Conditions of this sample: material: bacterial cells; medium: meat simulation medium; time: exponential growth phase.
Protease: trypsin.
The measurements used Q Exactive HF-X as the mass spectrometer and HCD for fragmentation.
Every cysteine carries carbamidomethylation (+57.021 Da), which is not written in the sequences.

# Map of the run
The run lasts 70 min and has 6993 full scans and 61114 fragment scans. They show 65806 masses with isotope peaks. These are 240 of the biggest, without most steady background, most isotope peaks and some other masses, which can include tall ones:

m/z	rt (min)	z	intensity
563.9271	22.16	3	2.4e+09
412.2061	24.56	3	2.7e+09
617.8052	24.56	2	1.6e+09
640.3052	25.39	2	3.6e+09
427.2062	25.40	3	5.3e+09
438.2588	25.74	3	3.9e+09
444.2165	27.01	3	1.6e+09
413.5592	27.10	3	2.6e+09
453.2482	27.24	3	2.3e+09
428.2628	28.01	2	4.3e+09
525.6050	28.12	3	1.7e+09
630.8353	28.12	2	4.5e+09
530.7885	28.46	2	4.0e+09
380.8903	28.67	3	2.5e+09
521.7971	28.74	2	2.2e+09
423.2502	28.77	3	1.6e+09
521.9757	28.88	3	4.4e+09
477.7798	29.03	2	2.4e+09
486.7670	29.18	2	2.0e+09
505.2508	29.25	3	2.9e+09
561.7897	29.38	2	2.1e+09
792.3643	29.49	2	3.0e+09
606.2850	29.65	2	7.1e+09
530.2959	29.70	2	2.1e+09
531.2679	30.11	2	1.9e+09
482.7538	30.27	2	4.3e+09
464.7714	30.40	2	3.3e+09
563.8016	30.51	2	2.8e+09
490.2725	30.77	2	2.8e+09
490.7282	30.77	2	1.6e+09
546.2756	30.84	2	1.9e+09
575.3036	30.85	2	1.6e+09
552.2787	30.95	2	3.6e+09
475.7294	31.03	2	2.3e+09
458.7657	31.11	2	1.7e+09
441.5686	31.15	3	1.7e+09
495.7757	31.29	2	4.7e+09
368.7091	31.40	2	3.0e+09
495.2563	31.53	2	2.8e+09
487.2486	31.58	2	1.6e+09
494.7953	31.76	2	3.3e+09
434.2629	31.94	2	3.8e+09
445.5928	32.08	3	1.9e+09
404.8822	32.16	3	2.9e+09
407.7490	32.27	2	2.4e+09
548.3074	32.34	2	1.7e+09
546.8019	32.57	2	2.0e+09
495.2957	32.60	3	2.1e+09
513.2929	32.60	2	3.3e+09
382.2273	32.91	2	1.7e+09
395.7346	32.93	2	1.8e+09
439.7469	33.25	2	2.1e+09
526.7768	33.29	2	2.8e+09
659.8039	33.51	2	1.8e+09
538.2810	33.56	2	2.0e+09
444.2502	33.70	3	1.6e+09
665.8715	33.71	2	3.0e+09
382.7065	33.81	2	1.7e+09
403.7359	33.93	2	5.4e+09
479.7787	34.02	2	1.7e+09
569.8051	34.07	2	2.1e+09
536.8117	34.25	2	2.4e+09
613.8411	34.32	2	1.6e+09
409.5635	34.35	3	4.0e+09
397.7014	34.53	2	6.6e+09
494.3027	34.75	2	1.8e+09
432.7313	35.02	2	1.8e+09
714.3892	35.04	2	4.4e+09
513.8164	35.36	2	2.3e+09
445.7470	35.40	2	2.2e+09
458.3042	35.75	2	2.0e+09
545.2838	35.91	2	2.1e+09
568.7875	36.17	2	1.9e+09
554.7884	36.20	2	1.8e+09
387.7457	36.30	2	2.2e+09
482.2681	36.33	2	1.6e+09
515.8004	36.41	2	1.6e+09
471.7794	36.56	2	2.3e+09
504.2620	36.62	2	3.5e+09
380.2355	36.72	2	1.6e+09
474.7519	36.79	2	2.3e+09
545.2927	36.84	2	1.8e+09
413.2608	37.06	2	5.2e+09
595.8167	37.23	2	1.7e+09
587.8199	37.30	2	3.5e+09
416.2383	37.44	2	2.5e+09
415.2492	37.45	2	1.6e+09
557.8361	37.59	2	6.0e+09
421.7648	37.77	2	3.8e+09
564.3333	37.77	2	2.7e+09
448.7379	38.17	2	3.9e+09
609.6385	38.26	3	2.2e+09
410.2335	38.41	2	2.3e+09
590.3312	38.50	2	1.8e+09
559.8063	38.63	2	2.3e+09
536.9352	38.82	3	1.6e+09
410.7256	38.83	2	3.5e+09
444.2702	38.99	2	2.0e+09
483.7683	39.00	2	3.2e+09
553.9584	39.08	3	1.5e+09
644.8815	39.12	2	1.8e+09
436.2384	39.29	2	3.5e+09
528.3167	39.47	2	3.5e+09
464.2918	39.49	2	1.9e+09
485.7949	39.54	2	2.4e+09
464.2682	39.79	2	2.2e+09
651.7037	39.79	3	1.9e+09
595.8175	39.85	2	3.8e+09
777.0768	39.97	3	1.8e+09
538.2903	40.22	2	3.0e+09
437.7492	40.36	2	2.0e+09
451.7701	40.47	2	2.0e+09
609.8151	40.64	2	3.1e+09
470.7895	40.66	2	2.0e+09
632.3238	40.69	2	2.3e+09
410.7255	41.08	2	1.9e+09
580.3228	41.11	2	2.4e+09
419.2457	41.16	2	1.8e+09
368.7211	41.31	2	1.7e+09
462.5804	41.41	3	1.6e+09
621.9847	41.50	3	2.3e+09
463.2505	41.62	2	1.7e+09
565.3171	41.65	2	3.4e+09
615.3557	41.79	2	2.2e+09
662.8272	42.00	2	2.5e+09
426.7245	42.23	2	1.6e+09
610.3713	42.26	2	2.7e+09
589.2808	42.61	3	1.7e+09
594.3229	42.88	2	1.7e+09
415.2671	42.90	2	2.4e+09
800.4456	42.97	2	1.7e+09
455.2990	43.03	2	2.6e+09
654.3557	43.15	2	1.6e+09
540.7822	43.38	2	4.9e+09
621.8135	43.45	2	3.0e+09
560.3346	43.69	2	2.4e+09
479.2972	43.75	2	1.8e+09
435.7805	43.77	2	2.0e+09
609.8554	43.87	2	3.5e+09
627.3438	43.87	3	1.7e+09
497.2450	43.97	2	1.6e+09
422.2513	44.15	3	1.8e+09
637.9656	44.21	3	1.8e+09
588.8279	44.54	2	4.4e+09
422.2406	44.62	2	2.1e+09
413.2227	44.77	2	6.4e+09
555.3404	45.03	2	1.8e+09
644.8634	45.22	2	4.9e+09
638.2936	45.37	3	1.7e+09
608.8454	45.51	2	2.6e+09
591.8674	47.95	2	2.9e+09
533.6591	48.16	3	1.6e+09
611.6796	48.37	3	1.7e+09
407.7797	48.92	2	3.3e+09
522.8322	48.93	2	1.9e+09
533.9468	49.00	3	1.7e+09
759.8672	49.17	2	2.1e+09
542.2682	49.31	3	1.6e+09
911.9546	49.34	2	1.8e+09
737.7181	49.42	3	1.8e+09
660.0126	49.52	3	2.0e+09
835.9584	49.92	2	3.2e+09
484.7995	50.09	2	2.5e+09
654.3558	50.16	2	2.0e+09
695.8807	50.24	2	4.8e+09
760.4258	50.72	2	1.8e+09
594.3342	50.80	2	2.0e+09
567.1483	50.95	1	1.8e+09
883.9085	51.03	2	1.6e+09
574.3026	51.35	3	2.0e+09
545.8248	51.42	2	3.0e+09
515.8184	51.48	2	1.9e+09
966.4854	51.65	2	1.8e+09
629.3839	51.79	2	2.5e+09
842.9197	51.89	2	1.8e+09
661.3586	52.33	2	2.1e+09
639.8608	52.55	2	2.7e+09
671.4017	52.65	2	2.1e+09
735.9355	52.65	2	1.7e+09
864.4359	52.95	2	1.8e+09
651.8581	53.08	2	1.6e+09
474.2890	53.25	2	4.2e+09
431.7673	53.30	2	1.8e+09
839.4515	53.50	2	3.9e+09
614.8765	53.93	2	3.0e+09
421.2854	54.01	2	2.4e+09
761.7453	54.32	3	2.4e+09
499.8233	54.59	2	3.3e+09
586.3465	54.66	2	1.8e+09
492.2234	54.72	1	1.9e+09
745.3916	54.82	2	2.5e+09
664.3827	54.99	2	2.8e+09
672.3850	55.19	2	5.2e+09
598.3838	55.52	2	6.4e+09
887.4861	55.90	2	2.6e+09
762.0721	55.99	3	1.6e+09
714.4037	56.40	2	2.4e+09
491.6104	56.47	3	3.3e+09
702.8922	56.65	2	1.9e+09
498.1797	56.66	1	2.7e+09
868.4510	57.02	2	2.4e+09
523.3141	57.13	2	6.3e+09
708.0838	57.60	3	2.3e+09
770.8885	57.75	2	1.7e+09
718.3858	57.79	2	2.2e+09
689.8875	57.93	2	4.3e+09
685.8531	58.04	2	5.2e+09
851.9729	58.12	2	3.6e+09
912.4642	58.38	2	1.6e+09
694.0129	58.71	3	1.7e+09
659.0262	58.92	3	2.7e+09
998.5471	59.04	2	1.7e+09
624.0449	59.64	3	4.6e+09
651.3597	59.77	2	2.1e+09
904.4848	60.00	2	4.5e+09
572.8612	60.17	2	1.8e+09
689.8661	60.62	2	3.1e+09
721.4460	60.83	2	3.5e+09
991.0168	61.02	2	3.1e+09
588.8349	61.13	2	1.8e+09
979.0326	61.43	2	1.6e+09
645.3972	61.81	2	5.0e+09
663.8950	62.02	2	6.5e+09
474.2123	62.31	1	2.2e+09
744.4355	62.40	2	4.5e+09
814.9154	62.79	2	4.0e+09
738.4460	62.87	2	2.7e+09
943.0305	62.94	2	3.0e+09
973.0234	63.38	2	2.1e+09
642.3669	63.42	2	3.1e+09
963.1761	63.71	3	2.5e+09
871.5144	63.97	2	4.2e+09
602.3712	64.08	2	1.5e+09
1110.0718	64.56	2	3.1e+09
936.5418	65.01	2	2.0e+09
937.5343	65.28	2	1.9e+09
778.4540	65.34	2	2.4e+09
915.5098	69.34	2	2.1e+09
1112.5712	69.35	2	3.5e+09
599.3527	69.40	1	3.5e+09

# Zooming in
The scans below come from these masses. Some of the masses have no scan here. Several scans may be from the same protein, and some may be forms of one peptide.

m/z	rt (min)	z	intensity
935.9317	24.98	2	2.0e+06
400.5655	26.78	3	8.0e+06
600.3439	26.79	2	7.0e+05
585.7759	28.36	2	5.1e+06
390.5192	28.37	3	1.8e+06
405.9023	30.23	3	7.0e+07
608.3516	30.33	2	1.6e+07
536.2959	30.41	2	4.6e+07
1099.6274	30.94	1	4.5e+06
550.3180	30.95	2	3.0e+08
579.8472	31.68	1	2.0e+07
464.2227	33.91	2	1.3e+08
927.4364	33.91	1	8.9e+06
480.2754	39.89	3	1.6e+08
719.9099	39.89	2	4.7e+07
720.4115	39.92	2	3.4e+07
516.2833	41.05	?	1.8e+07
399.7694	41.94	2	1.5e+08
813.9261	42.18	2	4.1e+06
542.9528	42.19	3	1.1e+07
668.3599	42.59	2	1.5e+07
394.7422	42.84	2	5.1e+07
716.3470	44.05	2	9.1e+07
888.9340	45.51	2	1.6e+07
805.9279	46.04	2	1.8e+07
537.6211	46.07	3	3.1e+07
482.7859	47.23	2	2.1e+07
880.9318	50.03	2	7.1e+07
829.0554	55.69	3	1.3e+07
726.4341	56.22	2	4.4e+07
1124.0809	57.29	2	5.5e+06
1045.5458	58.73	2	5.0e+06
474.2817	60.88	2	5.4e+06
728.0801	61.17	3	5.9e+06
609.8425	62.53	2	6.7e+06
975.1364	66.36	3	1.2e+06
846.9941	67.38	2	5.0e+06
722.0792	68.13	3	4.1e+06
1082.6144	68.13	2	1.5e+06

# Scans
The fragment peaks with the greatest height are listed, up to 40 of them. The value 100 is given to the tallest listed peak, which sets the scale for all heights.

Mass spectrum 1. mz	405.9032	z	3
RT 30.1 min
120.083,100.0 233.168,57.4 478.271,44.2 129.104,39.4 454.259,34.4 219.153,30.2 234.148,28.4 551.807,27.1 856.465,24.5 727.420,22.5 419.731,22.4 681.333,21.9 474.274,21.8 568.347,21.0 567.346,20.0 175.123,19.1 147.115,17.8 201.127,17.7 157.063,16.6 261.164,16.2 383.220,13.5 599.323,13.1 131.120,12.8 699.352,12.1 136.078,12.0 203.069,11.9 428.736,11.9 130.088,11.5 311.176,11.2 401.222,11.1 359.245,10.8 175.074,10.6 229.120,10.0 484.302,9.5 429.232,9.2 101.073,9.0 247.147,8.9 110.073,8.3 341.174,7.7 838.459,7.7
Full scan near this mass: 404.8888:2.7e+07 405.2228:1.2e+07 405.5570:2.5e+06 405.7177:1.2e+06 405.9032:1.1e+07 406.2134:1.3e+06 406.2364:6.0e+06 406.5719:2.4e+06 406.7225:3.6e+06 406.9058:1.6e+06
Labelled peaks:
  147.115 y1
  234.148 y2
  599.323 y5
  727.420 y6
  856.465 y7
  428.736 y7++
  478.271 y8++
  551.807 y9++
  261.164 b2
  129.104 y1-H2O
  130.088 y1-NH3
  838.459 y7-H2O
  419.731 y7-H2O++
  233.168 a2
  201.127 IS internal
  219.153 FV-CO internal
  229.120 VE internal
  247.147 FV internal
  110.073 imm. H
  120.083 imm. F
Candidate sequences:
#1 LFVEKDHISK (prob. 99%)
From: Ribonuclease J (rnj, A0A4R9CHE4)

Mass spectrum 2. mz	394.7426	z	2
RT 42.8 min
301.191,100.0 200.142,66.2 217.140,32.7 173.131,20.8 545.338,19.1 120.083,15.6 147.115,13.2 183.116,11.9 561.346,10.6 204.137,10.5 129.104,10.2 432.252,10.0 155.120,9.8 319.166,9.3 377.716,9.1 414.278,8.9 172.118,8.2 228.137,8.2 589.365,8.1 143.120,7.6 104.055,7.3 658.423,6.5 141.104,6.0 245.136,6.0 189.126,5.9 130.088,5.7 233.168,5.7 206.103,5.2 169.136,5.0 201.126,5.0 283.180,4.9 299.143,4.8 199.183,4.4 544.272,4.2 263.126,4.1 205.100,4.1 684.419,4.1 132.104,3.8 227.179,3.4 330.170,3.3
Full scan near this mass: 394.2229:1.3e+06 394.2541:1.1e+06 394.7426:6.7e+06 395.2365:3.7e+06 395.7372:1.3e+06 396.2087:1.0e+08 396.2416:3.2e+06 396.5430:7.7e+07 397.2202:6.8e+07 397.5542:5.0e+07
Labelled peaks:
  147.115 y1
  204.137 y2
  301.191 y3
  414.278 y4
  561.346 y5
  228.137 b2
  129.104 y1-H2O
  130.088 y1-NH3
  283.180 y3-H2O
  200.142 a2
  120.083 imm. F
Candidate sequences:
#1 NIFIPGK (prob. 99%)
From: Ribonuclease J (rnj, A0A4R9CHE4)

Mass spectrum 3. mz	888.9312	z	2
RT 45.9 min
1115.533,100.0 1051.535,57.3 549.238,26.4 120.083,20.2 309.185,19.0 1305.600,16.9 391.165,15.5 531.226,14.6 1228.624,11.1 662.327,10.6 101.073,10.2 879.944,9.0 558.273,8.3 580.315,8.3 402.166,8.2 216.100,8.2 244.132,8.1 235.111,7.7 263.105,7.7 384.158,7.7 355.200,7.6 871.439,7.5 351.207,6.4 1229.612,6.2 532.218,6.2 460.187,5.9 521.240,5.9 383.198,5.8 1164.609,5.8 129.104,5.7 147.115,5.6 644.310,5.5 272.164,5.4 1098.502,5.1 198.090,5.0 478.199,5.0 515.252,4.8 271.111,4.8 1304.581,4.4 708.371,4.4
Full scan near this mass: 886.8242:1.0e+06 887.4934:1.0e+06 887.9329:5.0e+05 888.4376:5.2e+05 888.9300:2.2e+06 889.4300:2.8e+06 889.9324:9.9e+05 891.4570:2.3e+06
Labelled peaks:
  147.115 y1
  580.315 y5
  708.371 y6
  871.439 y7
  1115.533 y9
  558.273 y9++
  1228.624 y10
  263.105 b2
  391.165 b3
  478.199 b4
  549.238 b5
  662.327 b6
  129.104 y1-H2O
  1051.535 y9-CH4SO
  1098.502 y9-NH3
  460.187 b4-H2O
  531.226 b5-H2O
  532.218 b5-NH3
  644.310 b6-H2O
  235.111 a2
  521.240 a5
  198.090 QS-H2O internal
  216.100 QS internal
  272.164 SAI internal
  402.166 DQSA internal
  101.073 imm. Q
  120.083 imm. F
Candidate sequences:
#1 FDQSAIPM[+15.9949]YQTNFAK (prob. 99%)
From: Ribonuclease J (rnj, A0A4R9CHE4)

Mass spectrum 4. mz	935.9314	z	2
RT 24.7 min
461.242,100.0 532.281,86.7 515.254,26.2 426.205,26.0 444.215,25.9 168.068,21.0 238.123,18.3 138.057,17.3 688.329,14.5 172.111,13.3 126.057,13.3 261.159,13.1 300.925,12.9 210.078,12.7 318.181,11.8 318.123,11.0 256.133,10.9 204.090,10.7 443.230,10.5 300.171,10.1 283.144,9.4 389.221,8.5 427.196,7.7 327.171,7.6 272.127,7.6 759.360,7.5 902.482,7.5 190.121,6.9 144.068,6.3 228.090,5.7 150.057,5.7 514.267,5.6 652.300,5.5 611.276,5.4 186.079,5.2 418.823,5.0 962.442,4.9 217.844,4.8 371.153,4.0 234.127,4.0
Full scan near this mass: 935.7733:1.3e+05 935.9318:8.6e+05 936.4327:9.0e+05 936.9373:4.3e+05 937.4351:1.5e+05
Labelled peaks: -
Candidate sequences: no peptide assigned

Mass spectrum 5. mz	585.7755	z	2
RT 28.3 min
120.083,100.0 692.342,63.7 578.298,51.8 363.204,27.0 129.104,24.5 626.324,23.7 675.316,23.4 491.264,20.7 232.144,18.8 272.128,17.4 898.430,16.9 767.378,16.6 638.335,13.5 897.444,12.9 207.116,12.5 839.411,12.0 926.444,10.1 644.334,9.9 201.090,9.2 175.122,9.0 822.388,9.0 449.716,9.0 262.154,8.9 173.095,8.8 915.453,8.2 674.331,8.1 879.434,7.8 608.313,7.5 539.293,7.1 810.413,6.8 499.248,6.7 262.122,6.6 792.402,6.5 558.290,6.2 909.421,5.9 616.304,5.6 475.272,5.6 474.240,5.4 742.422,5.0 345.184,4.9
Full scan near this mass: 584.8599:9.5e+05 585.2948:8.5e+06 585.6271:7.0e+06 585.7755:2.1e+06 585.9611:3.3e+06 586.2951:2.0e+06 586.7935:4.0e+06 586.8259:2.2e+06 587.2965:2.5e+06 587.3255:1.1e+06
Labelled peaks:
  175.122 y1
  232.144 y2
  475.272 y4
  638.335 y5
  767.378 y6
  898.430 y7
  449.716 y7++
  499.248 y8++
  272.128 b3
Candidate sequences:
#1 GDVMEYKDGR at M+1 (prob. 99%)
From: Ribonuclease J (rnj, A0A4R9CHE4)

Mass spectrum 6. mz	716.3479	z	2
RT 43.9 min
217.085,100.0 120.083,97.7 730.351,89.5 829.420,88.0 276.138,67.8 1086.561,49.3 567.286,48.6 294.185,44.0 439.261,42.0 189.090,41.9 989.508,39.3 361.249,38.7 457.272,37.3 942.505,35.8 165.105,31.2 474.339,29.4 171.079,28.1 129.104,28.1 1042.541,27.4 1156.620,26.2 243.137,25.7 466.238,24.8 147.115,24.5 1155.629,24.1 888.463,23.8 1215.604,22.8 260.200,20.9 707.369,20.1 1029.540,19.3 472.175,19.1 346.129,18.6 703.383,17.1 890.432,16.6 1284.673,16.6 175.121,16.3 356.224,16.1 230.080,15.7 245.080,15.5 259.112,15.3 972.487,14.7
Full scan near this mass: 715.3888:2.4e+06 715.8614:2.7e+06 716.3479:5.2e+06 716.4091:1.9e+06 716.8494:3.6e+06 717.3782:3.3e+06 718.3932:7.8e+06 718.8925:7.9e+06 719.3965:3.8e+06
Labelled peaks:
  147.115 y1
  294.185 y2
  466.238 y4
  567.286 y5
  730.351 y6
  829.420 y7
  942.505 y8
  1029.540 y9
  1086.561 y10
  1215.604 y11
  217.085 b2
  346.129 b3
  129.104 y1-H2O
  472.175 b5-H2O
  189.090 a2
  245.080 DE internal
  120.083 imm. F
Candidate sequences:
#1 TDEGSIVYTGDFK (prob. 99%)
From: Ribonuclease J (rnj, A0A4R9CHE4)

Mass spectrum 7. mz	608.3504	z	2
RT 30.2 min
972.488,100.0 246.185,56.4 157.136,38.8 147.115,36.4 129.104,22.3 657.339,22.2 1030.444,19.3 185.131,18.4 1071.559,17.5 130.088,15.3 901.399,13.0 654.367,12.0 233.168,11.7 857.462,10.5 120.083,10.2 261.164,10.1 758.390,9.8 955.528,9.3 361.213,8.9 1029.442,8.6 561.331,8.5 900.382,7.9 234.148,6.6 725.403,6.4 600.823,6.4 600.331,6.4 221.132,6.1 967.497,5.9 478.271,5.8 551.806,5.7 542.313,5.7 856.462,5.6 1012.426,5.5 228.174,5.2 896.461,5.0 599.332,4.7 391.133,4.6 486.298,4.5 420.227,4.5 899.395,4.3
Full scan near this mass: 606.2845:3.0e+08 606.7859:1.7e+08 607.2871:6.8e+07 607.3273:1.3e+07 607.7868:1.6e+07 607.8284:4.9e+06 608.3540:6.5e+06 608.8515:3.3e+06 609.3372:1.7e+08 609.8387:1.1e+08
The same neutral mass as scan 1, at another charge and at about the same time. Recurring here: that scan's b2, y1, y2, y7, y8++ and y9++.
Labelled peaks:
  147.115 y1
  234.148 y2
  856.462 y7
  955.528 y8
  478.271 y8++
  551.806 y9++
  261.164 b2
  129.104 y1-H2O
  130.088 y1-NH3
  233.168 a2
  120.083 imm. F
Candidate sequences:
#1 LFVEKDHISK (prob. 99%)
From: Ribonuclease J (rnj, A0A4R9CHE4)

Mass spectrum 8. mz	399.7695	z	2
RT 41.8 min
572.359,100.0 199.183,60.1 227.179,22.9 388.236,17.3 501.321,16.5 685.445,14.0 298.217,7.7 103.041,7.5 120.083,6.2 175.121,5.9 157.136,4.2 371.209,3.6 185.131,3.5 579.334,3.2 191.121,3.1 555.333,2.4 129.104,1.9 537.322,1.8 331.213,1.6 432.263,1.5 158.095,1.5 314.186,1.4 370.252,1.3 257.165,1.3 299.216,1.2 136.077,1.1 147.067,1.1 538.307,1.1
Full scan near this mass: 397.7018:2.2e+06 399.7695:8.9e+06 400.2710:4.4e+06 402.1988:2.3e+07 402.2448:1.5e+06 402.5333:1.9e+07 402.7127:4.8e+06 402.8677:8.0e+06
Labelled peaks:
  175.121 y1
  331.213 y3
  388.236 y4
  501.321 y5
  572.359 y6
  685.445 y7
  227.179 b2
  298.217 b3
  158.095 y1-NH3
  257.165 y2-NH3
  314.186 y3-NH3
  371.209 y4-NH3
  555.333 y6-NH3
  199.183 a2
  157.136 IA-CO internal
  185.131 IA internal
Candidate sequences:
#1 IIALGGVR (prob. 99%)
From: Ribonuclease J (rnj, A0A4R9CHE4)

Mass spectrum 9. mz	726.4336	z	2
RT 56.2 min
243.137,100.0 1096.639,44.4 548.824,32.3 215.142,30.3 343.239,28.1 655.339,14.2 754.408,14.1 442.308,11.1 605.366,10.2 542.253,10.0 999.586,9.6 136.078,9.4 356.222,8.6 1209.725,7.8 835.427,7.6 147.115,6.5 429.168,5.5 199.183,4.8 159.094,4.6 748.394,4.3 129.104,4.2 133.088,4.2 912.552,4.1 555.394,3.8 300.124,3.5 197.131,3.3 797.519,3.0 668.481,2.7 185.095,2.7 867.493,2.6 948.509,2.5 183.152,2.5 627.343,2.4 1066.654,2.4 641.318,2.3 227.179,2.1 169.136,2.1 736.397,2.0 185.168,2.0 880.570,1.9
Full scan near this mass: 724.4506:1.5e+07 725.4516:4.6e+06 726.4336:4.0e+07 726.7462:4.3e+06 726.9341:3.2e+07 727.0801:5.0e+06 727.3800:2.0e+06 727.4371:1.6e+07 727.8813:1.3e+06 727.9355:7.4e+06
Labelled peaks:
  147.115 y1
  343.239 y3
  442.308 y4
  555.394 y5
  668.481 y6
  797.519 y7
  912.552 y8
  999.586 y9
  1096.639 y10
  548.824 y10++
  1209.725 y11
  605.366 y11++
  243.137 b2
  356.222 b3
  655.339 b6
  129.104 y1-H2O
  215.142 a2
  627.343 a6
  169.136 VP-CO internal
  185.095 PS internal
  197.131 VP internal
  199.183 LI-CO internal
  227.179 LI internal
  300.124 PSD internal
  429.168 PSDE internal
  542.253 PSDEL internal
Candidate sequences:
#1 IELPSDELIVPVK (prob. 99%)
From: Ribonuclease J (rnj, A0A4R9CHE4)

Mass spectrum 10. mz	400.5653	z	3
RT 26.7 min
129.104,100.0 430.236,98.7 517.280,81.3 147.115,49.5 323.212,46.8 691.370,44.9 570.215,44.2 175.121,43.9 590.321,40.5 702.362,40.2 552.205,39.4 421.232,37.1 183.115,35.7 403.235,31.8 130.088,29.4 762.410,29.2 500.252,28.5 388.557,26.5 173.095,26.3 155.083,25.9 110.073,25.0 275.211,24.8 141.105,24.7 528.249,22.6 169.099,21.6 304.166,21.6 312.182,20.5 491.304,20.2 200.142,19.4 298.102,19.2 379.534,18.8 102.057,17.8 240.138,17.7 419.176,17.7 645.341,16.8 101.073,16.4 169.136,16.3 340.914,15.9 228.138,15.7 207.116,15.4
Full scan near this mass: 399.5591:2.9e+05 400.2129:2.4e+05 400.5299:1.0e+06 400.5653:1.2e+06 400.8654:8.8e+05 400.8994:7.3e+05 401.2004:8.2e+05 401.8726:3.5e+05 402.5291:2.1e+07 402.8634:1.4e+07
Labelled peaks:
  147.115 y1
  275.211 y2
  590.321 y5
  691.370 y6
  762.410 y7
  430.236 y8++
  228.138 b2
  129.104 y1-H2O
  130.088 y1-NH3
  421.232 y8-H2O++
  323.212 b3-H2O
  491.304 b5-H2O
  101.073 a1
  200.142 a2
  102.057 imm. E
Candidate sequences:
#1 QVIPATGEEKK (prob. 99%)
From: Uncharacterized protein (CKN69_11225, A0A2R8A1H3)

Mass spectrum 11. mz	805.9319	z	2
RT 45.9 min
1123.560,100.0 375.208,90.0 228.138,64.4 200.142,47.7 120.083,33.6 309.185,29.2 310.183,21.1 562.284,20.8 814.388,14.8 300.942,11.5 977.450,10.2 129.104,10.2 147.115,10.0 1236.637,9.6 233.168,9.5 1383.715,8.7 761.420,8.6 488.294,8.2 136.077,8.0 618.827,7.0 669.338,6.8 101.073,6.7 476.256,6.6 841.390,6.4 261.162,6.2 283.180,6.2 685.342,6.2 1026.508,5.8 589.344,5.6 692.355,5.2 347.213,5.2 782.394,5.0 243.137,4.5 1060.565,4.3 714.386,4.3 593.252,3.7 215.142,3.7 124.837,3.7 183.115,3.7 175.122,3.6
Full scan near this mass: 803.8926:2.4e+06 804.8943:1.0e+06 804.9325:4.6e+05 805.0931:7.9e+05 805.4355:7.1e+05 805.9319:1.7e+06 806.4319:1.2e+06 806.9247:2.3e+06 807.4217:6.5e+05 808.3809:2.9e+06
Compared with scan 2, the neutral mass is about 822.38 Da heavier. Recurring here: scan 2's b2 and y1. Moved by the same mass: that scan's y2 to 1026.508 (y9 here), y3 to 1123.560 (y10 here), y4 to 1236.637 (y11 here), y5 to 1383.715 (y12 here).
Labelled peaks:
  147.115 y1
  310.183 y2
  669.338 y5
  841.390 y7
  1026.508 y9
  1123.560 y10
  562.284 y10++
  1236.637 y11
  618.827 y11++
  1383.715 y12
  692.355 y12++
  228.138 b2
  375.208 b3
  488.294 b4
  129.104 y1-H2O
  200.142 a2
  347.213 a3
  233.168 IF-CO internal
  261.162 IF internal
  283.180 PGK internal
  120.083 imm. F
  136.077 imm. Y
Candidate sequences:
#1 NIFIPGKGDVMEYK (prob. 99%)
From: Ribonuclease J (rnj, A0A4R9CHE4)

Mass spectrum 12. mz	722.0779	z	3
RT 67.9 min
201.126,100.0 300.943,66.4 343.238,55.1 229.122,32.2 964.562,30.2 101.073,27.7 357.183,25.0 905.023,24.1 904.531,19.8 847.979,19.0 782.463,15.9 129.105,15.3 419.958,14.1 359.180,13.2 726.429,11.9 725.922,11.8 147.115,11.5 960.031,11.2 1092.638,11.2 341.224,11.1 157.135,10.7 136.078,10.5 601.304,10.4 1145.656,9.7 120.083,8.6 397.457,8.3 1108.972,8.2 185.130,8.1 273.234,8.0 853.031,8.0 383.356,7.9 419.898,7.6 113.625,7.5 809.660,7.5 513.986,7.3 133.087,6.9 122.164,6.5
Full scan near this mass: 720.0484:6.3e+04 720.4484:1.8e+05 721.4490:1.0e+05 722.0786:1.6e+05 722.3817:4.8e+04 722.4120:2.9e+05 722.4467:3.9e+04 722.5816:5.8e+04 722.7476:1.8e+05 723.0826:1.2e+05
Labelled peaks:
  147.115 y1
  343.238 y3
  964.562 y8
  725.922 y12++
  782.463 y13++
  847.979 y14++
  904.531 y15++
  229.122 b2
  357.183 b3
  601.304 b5
  960.031 b16++
  129.105 y1-H2O
  201.126 a2
  341.224 INL internal
  359.180 MIN internal
  101.073 imm. Q
  120.083 imm. F
  136.078 imm. Y
  726.429 y12++ 13C
Candidate sequences:
#1 DLQLMINLMKPTYFIPVK (prob. 99%)
From: Ribonuclease J (rnj, A0A4R9CHE4)

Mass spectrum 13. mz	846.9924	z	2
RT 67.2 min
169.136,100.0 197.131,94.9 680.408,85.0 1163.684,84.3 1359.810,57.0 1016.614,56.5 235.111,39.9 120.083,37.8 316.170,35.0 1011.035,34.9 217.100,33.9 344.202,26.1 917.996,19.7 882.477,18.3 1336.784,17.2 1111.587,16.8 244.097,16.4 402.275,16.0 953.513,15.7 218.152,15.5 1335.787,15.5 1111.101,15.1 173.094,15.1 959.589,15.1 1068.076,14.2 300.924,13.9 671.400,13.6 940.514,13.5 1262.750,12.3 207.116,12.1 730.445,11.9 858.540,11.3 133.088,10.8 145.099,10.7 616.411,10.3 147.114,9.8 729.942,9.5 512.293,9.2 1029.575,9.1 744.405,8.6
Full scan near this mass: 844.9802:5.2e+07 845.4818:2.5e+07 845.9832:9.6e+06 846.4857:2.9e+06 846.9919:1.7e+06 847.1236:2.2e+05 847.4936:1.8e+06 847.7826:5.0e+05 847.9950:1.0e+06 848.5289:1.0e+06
Labelled peaks:
  147.114 y1
  218.152 y2
  402.275 y4
  616.411 y6
  858.540 y8
  959.589 y9
  1016.614 y10
  1163.684 y11
  1262.750 y12
  1359.810 y13
  680.408 y13++
  729.942 y14++
  235.111 b2
  671.400 y13-H2O++
  217.100 b2-H2O
  316.170 b3-H2O
  512.293 b5-H2O
  207.116 a2
  169.136 VP-CO internal
  197.131 VP internal
  344.202 PVF internal
  120.083 imm. F
  730.445 y14++ 13C
Candidate sequences:
#1 FSVPVFGTELTIALAK (prob. 99%)
From: Ribonuclease J (rnj, A0A4R9CHE4)

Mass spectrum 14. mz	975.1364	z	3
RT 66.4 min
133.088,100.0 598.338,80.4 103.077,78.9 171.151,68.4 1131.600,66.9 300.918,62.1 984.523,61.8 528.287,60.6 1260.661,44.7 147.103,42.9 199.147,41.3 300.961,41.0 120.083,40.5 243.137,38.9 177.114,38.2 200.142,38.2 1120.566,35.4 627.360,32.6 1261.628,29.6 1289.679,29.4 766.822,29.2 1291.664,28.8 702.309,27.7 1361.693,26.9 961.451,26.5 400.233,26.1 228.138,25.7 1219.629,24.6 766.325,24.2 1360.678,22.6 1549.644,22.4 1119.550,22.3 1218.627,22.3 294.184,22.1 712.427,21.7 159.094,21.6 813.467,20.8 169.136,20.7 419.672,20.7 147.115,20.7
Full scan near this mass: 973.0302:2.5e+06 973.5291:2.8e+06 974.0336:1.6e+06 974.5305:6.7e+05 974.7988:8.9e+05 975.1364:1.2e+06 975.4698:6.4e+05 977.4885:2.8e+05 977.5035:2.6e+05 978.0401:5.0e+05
Labelled peaks:
  147.115 y1
  294.184 y2
  528.287 y4
  627.360 y5
  813.467 y7
  984.523 y9
  1131.600 y10
  961.451 b8
  1549.644 b13
  766.325 b13-H2O++
  766.822 b13-NH3++
  120.083 imm. F
Candidate sequences:
#1 GFDDYHIIDENTEIEFGNSVVSFFK at M+1 (prob. 90%)
From: Ribonuclease J (rnj, A0A4R9CHE4)

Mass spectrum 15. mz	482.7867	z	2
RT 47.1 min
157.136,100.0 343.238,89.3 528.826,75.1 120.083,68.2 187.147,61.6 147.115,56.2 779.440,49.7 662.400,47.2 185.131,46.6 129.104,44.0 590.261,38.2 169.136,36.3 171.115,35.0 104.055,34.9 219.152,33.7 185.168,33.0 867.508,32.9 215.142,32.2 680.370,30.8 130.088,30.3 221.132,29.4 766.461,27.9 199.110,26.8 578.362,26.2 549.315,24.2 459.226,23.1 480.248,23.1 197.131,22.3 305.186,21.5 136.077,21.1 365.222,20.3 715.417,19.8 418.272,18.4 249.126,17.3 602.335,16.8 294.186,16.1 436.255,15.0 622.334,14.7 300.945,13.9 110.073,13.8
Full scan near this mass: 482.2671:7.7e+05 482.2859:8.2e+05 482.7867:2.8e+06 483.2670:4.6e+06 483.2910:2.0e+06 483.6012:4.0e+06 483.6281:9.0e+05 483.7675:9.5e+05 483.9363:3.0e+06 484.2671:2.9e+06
Labelled peaks:
  147.115 y1
  343.238 y3
  766.461 y6
  867.508 y7
  199.110 b2
  622.334 b5
  129.104 y1-H2O
  130.088 y1-NH3
  171.115 a2
  120.083 imm. F
  136.077 imm. Y
Candidate sequences:
#1 PTYFIPVK (prob. 95%)
From: Ribonuclease J (rnj, A0A4R9CHE4)

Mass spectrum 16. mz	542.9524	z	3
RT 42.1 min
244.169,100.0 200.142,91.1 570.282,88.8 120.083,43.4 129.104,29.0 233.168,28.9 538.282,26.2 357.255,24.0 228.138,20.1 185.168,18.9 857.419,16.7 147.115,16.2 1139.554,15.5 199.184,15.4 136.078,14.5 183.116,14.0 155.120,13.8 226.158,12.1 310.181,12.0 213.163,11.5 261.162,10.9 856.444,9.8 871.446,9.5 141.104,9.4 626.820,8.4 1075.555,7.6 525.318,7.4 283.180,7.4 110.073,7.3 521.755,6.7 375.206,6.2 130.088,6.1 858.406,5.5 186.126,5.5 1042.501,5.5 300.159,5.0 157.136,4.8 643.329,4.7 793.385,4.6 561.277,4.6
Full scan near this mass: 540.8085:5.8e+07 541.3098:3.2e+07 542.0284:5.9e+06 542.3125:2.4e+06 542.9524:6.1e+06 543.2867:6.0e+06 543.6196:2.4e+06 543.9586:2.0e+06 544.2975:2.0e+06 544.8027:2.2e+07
Against scan 11, this peptide measures about 15.99 Da heavier. Recurring here: scan 11's b2, b3, y1 and y2. Moved by the same mass, divided by the ion's charge: scan 11's y9 to 1042.501, y10 to 1139.554, y10++ to 570.282, y11++ to 626.820.
Labelled peaks:
  147.115 y1
  310.181 y2
  1042.501 y9
  521.755 y9++
  1139.554 y10
  570.282 y10++
  626.820 y11++
  228.138 b2
  375.206 b3
  129.104 y1-H2O
  130.088 y1-NH3
  793.385 y7-CH4SO
  1075.555 y10-CH4SO
  538.282 y10-CH4SO++
  561.277 y10-H2O++
  200.142 a2
  186.126 GK internal
  233.168 IF-CO internal
  261.162 IF internal
  283.180 PGK internal
  120.083 imm. F
  136.078 imm. Y
Candidate sequences:
#1 NIFIPGKGDVM[+15.9949]EYK (prob. 90%)
From: Ribonuclease J (rnj, A0A4R9CHE4)

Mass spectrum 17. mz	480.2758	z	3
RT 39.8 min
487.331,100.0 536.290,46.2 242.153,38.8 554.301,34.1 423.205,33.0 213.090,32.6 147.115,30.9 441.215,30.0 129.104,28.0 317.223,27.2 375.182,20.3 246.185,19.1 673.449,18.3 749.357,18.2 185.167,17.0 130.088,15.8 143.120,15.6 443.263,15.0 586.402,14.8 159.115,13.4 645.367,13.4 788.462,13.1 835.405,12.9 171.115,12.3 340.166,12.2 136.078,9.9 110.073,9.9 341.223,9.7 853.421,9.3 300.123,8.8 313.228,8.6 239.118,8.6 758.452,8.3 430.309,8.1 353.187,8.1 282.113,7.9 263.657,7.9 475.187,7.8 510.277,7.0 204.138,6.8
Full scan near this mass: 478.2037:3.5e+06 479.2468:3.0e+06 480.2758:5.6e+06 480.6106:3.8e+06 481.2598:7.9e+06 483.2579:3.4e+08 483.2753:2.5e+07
Labelled peaks:
  147.115 y1
  246.185 y2
  317.223 y3
  159.115 y3++
  430.309 y4
  487.331 y5
  586.402 y6
  788.462 y8
  443.263 y9++
  340.166 b3
  441.215 b4
  554.301 b5
  853.421 b8
  129.104 y1-H2O
  130.088 y1-NH3
  423.205 b4-H2O
  536.290 b5-H2O
  835.405 b8-H2O
  143.120 GI-CO internal
  171.115 GI internal
  213.090 PD internal
  239.118 TH internal
  242.153 GIA internal
  282.113 PDS-H2O internal
  300.123 PDS internal
  341.223 VGIA internal
  110.073 imm. H
Candidate sequences:
#1 TTHTIPDSVGIAVK (prob. 99%)
From: Ribonuclease J (rnj, A0A4R9CHE4)

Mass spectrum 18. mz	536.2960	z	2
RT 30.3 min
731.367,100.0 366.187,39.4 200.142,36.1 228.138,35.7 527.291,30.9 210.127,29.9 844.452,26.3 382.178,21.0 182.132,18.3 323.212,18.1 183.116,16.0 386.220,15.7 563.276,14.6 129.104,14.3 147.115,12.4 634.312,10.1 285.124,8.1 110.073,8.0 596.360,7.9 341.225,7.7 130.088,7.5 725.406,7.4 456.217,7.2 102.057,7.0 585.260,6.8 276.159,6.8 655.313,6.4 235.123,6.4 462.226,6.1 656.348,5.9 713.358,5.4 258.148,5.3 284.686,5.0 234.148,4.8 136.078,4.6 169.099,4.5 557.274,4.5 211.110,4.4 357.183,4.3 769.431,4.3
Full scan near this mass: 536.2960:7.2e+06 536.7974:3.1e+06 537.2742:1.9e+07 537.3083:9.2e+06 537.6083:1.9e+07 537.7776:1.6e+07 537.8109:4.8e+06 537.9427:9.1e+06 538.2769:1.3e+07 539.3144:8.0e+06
Compared with scan 10, this peptide measures about 128.10 Da lighter. The peaks in common include scan 10's b2 and y1. Shifted by that mass, divided by the ion's charge: that scan's y5 to 462.226 (y4 here), y6 to 563.276 (y5 here), y7 to 634.312 (y6 here), y8++ to 366.187 (y7++ here).
Labelled peaks:
  147.115 y1
  276.159 y2
  462.226 y4
  563.276 y5
  634.312 y6
  731.367 y7
  366.187 y7++
  844.452 y8
  228.138 b2
  341.225 b3
  129.104 y1-H2O
  130.088 y1-NH3
  258.148 y2-H2O
  713.358 y7-H2O
  357.183 y7-H2O++
  210.127 b2-H2O
  211.110 b2-NH3
  323.212 b3-H2O
  200.142 a2
  527.291 prec-H2O++
  169.099 PA internal
  456.217 PATGE internal
  585.260 PATGEE internal
  102.057 imm. E
Candidate sequences:
#1 QVIPATGEEK (prob. 99%)
From: Uncharacterized protein (CKN69_11225, A0A2R8A1H3)
Another precursor seems to contribute: TRQPLETEATTPHE (3+, m/z 537.27): y2 285.124, y3 382.178, b3 386.220, b5 596.360, y6 655.313, b6 725.406

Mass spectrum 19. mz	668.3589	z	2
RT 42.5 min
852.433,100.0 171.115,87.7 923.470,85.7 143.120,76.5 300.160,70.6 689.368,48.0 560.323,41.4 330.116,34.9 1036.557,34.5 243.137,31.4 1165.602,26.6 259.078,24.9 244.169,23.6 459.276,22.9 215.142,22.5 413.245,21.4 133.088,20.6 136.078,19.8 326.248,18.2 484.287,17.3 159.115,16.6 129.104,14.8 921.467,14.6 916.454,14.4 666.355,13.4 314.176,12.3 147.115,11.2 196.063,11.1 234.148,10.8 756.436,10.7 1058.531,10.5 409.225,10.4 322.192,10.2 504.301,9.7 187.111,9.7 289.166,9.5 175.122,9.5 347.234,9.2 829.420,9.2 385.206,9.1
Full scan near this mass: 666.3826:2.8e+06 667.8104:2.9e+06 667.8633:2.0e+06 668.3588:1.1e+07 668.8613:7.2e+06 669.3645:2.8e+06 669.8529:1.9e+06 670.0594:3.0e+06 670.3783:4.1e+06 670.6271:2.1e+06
Labelled peaks:
  175.122 y1
  289.166 y2
  459.276 y4
  560.323 y5
  689.368 y6
  852.433 y7
  923.470 y8
  1036.557 y9
  1165.602 y10
  171.115 b2
  300.160 b3
  413.245 b4
  484.287 b5
  916.454 b9-H2O
  143.120 a2
  215.142 EL-CO internal
  243.137 EL internal
  314.176 ELA internal
  136.078 imm. Y
Candidate sequences:
#1 AVELAYETGINR (prob. 99%)
From: Uncharacterized protein (CKN69_11225, A0A2R8A1H3)

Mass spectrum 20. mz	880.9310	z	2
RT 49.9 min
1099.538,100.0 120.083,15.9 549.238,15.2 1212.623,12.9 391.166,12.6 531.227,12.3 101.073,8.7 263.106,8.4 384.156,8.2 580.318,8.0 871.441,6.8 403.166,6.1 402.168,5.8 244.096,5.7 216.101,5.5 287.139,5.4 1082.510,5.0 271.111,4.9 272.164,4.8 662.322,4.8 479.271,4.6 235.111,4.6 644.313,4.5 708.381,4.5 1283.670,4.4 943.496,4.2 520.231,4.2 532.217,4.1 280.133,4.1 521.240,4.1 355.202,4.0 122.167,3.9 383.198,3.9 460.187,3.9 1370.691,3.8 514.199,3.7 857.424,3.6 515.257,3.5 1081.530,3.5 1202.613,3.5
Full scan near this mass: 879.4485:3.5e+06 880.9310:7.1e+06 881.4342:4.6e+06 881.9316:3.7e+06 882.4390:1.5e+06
Against scan 3, the neutral mass is about 16.00 Da lighter. Recurring here: scan 3's b2, b3, b5, b6, y5, y6 and y7. Moved by the same mass: that scan's y9 to 1099.538, y10 to 1212.623.
Labelled peaks:
  479.271 y4
  580.318 y5
  708.381 y6
  871.441 y7
  1099.538 y9
  1212.623 y10
  1283.670 y11
  1370.691 y12
  263.106 b2
  391.166 b3
  549.238 b5
  662.322 b6
  1081.530 y9-H2O
  1082.510 y9-NH3
  460.187 b4-H2O
  531.227 b5-H2O
  532.217 b5-NH3
  644.313 b6-H2O
  235.111 a2
  521.240 a5
  216.101 QS internal
  244.096 DQ internal
  272.164 SAI internal
  287.139 QSA internal
  402.168 DQSA internal
  520.231 PMYQ internal
  101.073 imm. Q
  120.083 imm. F
Candidate sequences:
#1 FDQSAIPMYQTNFAK (prob. 99%)
From: Ribonuclease J (rnj, A0A4R9CHE4)

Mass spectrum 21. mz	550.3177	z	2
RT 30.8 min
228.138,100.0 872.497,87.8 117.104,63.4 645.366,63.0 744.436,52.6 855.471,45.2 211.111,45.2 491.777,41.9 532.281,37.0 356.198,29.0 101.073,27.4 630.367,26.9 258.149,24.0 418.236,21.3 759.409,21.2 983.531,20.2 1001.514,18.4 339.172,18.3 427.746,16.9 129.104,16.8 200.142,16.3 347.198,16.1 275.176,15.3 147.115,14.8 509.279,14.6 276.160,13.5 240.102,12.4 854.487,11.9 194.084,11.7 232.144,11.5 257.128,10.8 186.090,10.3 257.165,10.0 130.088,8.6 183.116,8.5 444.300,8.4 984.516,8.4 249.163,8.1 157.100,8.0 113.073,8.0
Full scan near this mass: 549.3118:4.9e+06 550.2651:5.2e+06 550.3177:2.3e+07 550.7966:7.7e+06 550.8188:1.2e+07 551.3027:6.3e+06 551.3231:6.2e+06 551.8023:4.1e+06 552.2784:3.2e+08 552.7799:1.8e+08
Labelled peaks:
  147.115 y1
  276.160 y2
  347.198 y3
  418.236 y4
  532.281 y5
  645.366 y6
  744.436 y7
  872.497 y8
  228.138 b2
  356.198 b3
  129.104 y1-H2O
  130.088 y1-NH3
  258.149 y2-H2O
  854.487 y8-H2O
  855.471 y8-NH3
  427.746 y8-H2O++
  983.531 y9-NH3
  491.777 y9-H2O++
  211.111 b2-NH3
  339.172 b3-NH3
  200.142 a2
  186.090 NA internal
  257.128 QQ internal
  101.073 imm. Q
Candidate sequences:
#1 VQQVLNAAEK (prob. 99%)
From: Ribonuclease J (rnj, A0A4R9CHE4)

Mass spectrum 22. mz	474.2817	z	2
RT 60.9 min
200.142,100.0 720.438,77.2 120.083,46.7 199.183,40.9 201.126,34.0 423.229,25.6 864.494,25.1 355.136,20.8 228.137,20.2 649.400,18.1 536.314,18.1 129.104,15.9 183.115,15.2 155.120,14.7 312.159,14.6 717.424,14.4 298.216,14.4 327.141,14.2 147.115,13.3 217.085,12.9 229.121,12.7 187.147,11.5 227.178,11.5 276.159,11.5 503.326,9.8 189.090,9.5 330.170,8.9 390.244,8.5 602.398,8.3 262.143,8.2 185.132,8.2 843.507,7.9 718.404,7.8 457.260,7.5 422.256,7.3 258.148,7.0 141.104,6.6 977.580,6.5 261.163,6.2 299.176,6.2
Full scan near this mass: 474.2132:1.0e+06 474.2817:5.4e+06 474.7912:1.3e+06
Labelled peaks: -
Candidate sequences: no confident match

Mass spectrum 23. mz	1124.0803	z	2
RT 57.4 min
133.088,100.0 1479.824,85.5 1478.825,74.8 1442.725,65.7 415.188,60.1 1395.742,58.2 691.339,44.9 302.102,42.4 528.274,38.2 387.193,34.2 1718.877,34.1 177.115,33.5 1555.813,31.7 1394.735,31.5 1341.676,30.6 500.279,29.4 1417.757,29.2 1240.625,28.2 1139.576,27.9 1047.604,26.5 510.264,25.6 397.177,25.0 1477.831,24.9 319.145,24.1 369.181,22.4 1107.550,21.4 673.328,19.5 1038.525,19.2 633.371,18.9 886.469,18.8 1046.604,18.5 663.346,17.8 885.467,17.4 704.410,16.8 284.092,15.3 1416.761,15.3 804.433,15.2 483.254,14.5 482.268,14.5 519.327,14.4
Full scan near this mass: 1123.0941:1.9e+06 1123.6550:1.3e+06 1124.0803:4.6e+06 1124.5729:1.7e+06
Labelled peaks:
  1038.525 y10
  1139.576 y11
  1240.625 y12
  1341.676 y13
  1442.725 y14
  1555.813 y15
  1718.877 y16
  302.102 b3
  415.188 b4
  528.274 b5
  691.339 b6
  284.092 b3-H2O
  397.177 b4-H2O
  510.264 b5-H2O
  673.328 b6-H2O
  387.193 a4
  500.279 a5
  663.346 a6
Candidate sequences:
#1 EGDLIYITTTTSTAMETTVAK at M+1 (prob. 90%)
From: Ribonuclease J (rnj, A0A4R9CHE4)

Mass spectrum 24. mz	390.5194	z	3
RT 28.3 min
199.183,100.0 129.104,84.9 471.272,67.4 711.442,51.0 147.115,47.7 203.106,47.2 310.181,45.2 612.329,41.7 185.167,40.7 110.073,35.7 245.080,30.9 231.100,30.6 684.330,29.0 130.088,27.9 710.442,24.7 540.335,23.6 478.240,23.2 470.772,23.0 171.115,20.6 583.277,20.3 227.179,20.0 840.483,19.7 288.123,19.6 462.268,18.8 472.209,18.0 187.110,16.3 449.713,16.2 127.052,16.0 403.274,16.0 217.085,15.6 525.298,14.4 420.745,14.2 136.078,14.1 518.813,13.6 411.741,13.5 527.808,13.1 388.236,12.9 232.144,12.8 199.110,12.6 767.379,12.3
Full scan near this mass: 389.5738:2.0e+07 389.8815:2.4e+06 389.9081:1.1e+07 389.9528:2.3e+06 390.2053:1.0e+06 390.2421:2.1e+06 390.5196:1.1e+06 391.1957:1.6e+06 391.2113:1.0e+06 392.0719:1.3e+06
Labelled peaks:
  232.144 y2
  767.379 y6
  449.713 y7++
  136.078 imm. Y
Candidate sequences:
#1 GDVMEYKDGR (prob. 90%)
From: Ribonuclease J (rnj, A0A4R9CHE4)

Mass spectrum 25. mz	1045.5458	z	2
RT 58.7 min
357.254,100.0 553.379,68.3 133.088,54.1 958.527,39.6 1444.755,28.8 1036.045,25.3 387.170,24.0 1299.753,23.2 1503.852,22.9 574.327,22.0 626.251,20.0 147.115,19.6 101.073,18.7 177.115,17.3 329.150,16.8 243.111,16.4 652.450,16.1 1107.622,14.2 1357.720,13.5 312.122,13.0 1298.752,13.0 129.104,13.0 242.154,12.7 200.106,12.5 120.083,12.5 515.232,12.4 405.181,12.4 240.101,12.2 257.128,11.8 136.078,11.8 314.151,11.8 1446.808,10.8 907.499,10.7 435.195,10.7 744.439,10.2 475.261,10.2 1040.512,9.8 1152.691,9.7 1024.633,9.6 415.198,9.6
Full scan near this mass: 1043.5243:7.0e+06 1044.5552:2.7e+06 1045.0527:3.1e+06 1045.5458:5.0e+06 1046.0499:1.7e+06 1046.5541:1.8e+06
Labelled peaks:
  147.115 y1
  475.261 y4
  574.327 y5
  744.439 y7
  907.499 y8
  1107.622 y10
  1357.720 y12
  1444.755 y13
  405.181 b3
  129.104 y1-H2O
  387.170 b3-H2O
  515.232 b4-H2O
  329.150 QEA internal
  101.073 imm. Q
  120.083 imm. F
  136.078 imm. Y
Candidate sequences:
#1 EFQQLSSYSLYAVVQEAK (prob. 90%)
From: Uncharacterized protein (CKN69_11225, A0A2R8A1H3)

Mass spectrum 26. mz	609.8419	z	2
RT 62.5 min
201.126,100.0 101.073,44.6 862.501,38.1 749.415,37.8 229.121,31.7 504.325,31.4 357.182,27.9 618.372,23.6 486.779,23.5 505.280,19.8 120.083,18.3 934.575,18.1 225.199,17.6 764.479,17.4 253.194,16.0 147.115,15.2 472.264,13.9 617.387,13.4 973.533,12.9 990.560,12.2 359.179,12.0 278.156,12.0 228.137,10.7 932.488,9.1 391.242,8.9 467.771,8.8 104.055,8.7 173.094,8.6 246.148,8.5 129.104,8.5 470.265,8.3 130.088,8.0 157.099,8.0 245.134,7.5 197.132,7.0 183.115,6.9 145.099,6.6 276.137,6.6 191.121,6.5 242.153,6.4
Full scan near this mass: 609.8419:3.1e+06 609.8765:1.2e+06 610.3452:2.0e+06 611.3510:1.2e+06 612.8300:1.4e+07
Against scan 12, the neutral mass is about 945.54 Da lighter. Recurring here: scan 12's b2, b3 and y1.
Labelled peaks:
  147.115 y1
  278.156 y2
  391.242 y3
  618.372 y5
  749.415 y6
  862.501 y7
  990.560 y8
  229.121 b2
  357.182 b3
  470.265 b4
  129.104 y1-H2O
  130.088 y1-NH3
  973.533 y8-NH3
  201.126 a2
  228.137 IN internal
  242.153 LQ internal
  245.134 LM internal
  359.179 MIN internal
  472.264 LMIN internal
  101.073 imm. Q
  104.055 imm. M
Candidate sequences:
#1 DLQLMINLMK (prob. 99%)
From: Ribonuclease J (rnj, A0A4R9CHE4)

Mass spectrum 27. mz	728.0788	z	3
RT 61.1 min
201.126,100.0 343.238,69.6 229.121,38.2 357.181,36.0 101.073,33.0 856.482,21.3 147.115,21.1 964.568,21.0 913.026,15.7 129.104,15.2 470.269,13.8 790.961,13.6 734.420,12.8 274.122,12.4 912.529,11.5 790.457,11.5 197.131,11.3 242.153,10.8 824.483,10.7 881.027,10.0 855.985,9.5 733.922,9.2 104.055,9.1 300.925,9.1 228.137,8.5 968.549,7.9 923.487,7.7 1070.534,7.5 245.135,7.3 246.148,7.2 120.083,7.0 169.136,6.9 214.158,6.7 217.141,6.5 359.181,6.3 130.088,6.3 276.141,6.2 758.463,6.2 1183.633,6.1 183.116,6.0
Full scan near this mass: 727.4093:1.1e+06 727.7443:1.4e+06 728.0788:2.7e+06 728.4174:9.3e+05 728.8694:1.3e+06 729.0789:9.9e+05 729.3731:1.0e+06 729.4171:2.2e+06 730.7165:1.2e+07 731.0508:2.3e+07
Labelled peaks:
  147.115 y1
  343.238 y3
  964.568 y8
  733.922 y12++
  790.457 y13++
  855.985 y14++
  912.529 y15++
  229.121 b2
  357.181 b3
  470.269 b4
  129.104 y1-H2O
  130.088 y1-NH3
  758.463 y13-CH4SO++
  201.126 a2
  169.136 PV-CO internal
  197.131 PV internal
  214.158 LQ-CO internal
  217.141 LM-CO internal
  228.137 IN internal
  242.153 LQ internal
  245.135 LM internal
  276.141 M[+15.9949]K internal
  359.181 MIN internal
  101.073 imm. Q
  104.055 imm. M
  120.083 imm. F
  734.420 y12++ 13C
  790.961 y13++ 13C
  856.482 y14++ 13C
  913.026 y15++ 13C
Candidate sequences:
#1 DLQLMINLM[+15.9949]KPTYFIPVK at M+2 (prob. 85%)
From: Ribonuclease J (rnj, A0A4R9CHE4)

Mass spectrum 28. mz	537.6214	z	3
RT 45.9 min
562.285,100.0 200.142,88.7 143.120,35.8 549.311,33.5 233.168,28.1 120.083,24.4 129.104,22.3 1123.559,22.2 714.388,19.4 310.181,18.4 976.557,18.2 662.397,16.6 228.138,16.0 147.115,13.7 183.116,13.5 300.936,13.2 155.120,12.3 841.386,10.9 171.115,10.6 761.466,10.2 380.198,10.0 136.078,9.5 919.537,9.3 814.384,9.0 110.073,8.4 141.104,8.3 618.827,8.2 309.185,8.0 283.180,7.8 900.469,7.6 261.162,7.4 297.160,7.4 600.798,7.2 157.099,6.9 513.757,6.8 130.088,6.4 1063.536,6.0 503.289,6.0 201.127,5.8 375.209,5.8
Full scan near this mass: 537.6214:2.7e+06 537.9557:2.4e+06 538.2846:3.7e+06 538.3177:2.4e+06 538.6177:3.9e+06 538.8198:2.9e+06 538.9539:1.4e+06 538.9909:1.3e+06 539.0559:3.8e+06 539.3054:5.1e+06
The same neutral mass as scan 11, in a different charge state and at about the same time. Recurring here: that scan's b2, b3, y1, y2, y7, y10, y10++ and y11++.
Labelled peaks:
  147.115 y1
  310.181 y2
  841.386 y7
  513.757 y9++
  1123.559 y10
  562.285 y10++
  618.827 y11++
  228.138 b2
  375.209 b3
  129.104 y1-H2O
  130.088 y1-NH3
  200.142 a2
  233.168 IF-CO internal
  261.162 IF internal
  283.180 PGK internal
  120.083 imm. F
  136.078 imm. Y
Candidate sequences:
#1 NIFIPGKGDVMEYK (prob. 99%)
From: Ribonuclease J (rnj, A0A4R9CHE4)
Another precursor seems to contribute: VGGTVLPGFTK (2+, m/z 538.32): b2 157.099, y5 549.311, y6 662.397, y7 761.466, y9 919.537, y10 976.557

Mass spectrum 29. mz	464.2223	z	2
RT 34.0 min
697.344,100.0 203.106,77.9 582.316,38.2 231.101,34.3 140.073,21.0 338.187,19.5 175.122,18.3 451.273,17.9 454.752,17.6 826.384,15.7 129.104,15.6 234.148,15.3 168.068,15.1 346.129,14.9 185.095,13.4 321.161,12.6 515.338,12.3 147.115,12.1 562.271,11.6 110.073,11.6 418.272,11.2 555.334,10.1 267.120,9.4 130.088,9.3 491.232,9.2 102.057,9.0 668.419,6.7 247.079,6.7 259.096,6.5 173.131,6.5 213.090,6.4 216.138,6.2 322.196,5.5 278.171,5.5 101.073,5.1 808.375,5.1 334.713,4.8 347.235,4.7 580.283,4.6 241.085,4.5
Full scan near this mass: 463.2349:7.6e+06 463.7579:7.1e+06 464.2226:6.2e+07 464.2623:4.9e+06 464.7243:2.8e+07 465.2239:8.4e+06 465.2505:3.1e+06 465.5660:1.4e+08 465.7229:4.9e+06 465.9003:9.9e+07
Labelled peaks:
  175.122 y1
  338.187 y2
  451.273 y3
  582.316 y4
  697.344 y5
  826.384 y6
  231.101 b2
  346.129 b3
  321.161 y2-NH3
  808.375 y6-H2O
  213.090 b2-H2O
  203.106 a2
  247.079 DM internal
  102.057 imm. E
Candidate sequences:
#1 TEDMIYR (prob. 99%)
From: Ribonuclease J (rnj, A0A4R9CHE4)

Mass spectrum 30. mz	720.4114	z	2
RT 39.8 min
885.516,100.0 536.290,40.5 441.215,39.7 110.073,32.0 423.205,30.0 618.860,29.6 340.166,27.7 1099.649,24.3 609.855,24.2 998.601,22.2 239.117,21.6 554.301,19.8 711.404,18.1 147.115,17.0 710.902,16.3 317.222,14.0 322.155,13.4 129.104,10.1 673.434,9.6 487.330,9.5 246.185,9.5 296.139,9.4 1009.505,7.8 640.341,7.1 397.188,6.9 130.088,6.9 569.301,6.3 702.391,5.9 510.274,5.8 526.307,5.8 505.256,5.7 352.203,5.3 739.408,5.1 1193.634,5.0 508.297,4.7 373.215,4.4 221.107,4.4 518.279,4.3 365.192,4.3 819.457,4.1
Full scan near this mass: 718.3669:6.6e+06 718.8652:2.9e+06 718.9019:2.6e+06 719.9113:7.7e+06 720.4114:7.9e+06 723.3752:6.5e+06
Labelled peaks:
  147.115 y1
  246.185 y2
  317.222 y3
  487.330 y5
  673.434 y7
  885.516 y9
  998.601 y10
  1099.649 y11
  618.860 y12++
  340.166 b3
  441.215 b4
  554.301 b5
  1009.505 b10
  505.256 b10++
  1193.634 b12
  129.104 y1-H2O
  130.088 y1-NH3
  609.855 y12-H2O++
  322.155 b3-H2O
  423.205 b4-H2O
  536.290 b5-H2O
  526.307 a5
  710.902 prec-H2O++
  221.107 TH-H2O internal
  239.117 TH internal
  352.203 HTI internal
  569.301 PDSVGI internal
  110.073 imm. H
  711.404 prec-H2O++ 13C
Candidate sequences:
#1 TTHTIPDSVGIAVK at M+1 (prob. 99%)
From: Ribonuclease J (rnj, A0A4R9CHE4)

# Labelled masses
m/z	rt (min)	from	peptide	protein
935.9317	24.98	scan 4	unassigned	-
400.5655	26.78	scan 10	QVIPATGEEKK	Uncharacterized protein (A0A2R8A1H3)
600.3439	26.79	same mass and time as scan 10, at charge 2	QVIPATGEEKK	Uncharacterized protein (A0A2R8A1H3)
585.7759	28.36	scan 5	GDVMEYKDGR at M+1	rnj
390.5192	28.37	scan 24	GDVMEYKDGR	rnj
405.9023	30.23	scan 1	LFVEKDHISK	rnj
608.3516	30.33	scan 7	LFVEKDHISK	rnj
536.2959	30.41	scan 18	QVIPATGEEK	Uncharacterized protein (A0A2R8A1H3)
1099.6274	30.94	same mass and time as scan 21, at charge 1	VQQVLNAAEK	rnj
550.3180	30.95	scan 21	VQQVLNAAEK	rnj
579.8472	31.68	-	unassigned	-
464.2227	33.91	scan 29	TEDMIYR	rnj
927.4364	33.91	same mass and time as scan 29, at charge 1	TEDMIYR	rnj
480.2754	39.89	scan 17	TTHTIPDSVGIAVK	rnj
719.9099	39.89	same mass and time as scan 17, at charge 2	TTHTIPDSVGIAVK	rnj
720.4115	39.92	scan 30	TTHTIPDSVGIAVK at M+1	rnj
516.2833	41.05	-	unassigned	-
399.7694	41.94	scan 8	IIALGGVR	rnj
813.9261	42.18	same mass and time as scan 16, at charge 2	NIFIPGKGDVM[+15.9949]EYK	rnj
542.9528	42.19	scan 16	NIFIPGKGDVM[+15.9949]EYK	rnj
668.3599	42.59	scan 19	AVELAYETGINR	Uncharacterized protein (A0A2R8A1H3)
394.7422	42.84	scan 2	NIFIPGK	rnj
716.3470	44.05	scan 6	TDEGSIVYTGDFK	rnj
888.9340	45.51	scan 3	FDQSAIPM[+15.9949]YQTNFAK	rnj
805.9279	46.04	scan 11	NIFIPGKGDVMEYK	rnj
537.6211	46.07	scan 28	NIFIPGKGDVMEYK	rnj
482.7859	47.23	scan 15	PTYFIPVK	rnj
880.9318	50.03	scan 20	FDQSAIPMYQTNFAK	rnj
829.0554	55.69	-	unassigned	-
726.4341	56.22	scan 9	IELPSDELIVPVK	rnj
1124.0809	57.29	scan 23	EGDLIYITTTTSTAMETTVAK at M+1	rnj
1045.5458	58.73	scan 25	EFQQLSSYSLYAVVQEAK	Uncharacterized protein (A0A2R8A1H3)
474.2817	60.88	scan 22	unassigned	-
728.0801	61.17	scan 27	DLQLMINLM[+15.9949]KPTYFIPVK at M+2	rnj
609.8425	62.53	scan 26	DLQLMINLMK	rnj
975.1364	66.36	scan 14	GFDDYHIIDENTEIEFGNSVVSFFK at M+1	rnj
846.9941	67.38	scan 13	FSVPVFGTELTIALAK	rnj
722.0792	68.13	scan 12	DLQLMINLMKPTYFIPVK	rnj
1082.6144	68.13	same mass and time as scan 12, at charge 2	DLQLMINLMKPTYFIPVK	rnj

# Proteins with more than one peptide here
- Scans 1, 2, 3, 5, 6, 7, 8, 9, 11, 12, 13, 14, 15, 16, 17, 20, 21, 23, 24, 26, 27, 28, 29 and 30: 17 peptides of Ribonuclease J (rnj, A0A4R9CHE4). These scans cover residues 6-13, 85-177, 235-244, 269-281, 321-348, 370-387 and 409-425 of its 560 residues.
- Scans 10, 18, 19 and 25: 4 peptides of Uncharacterized protein (CKN69_11225, A0A2R8A1H3). These scans cover residues 27-38, 50-60 and 64-81 of its 90 residues.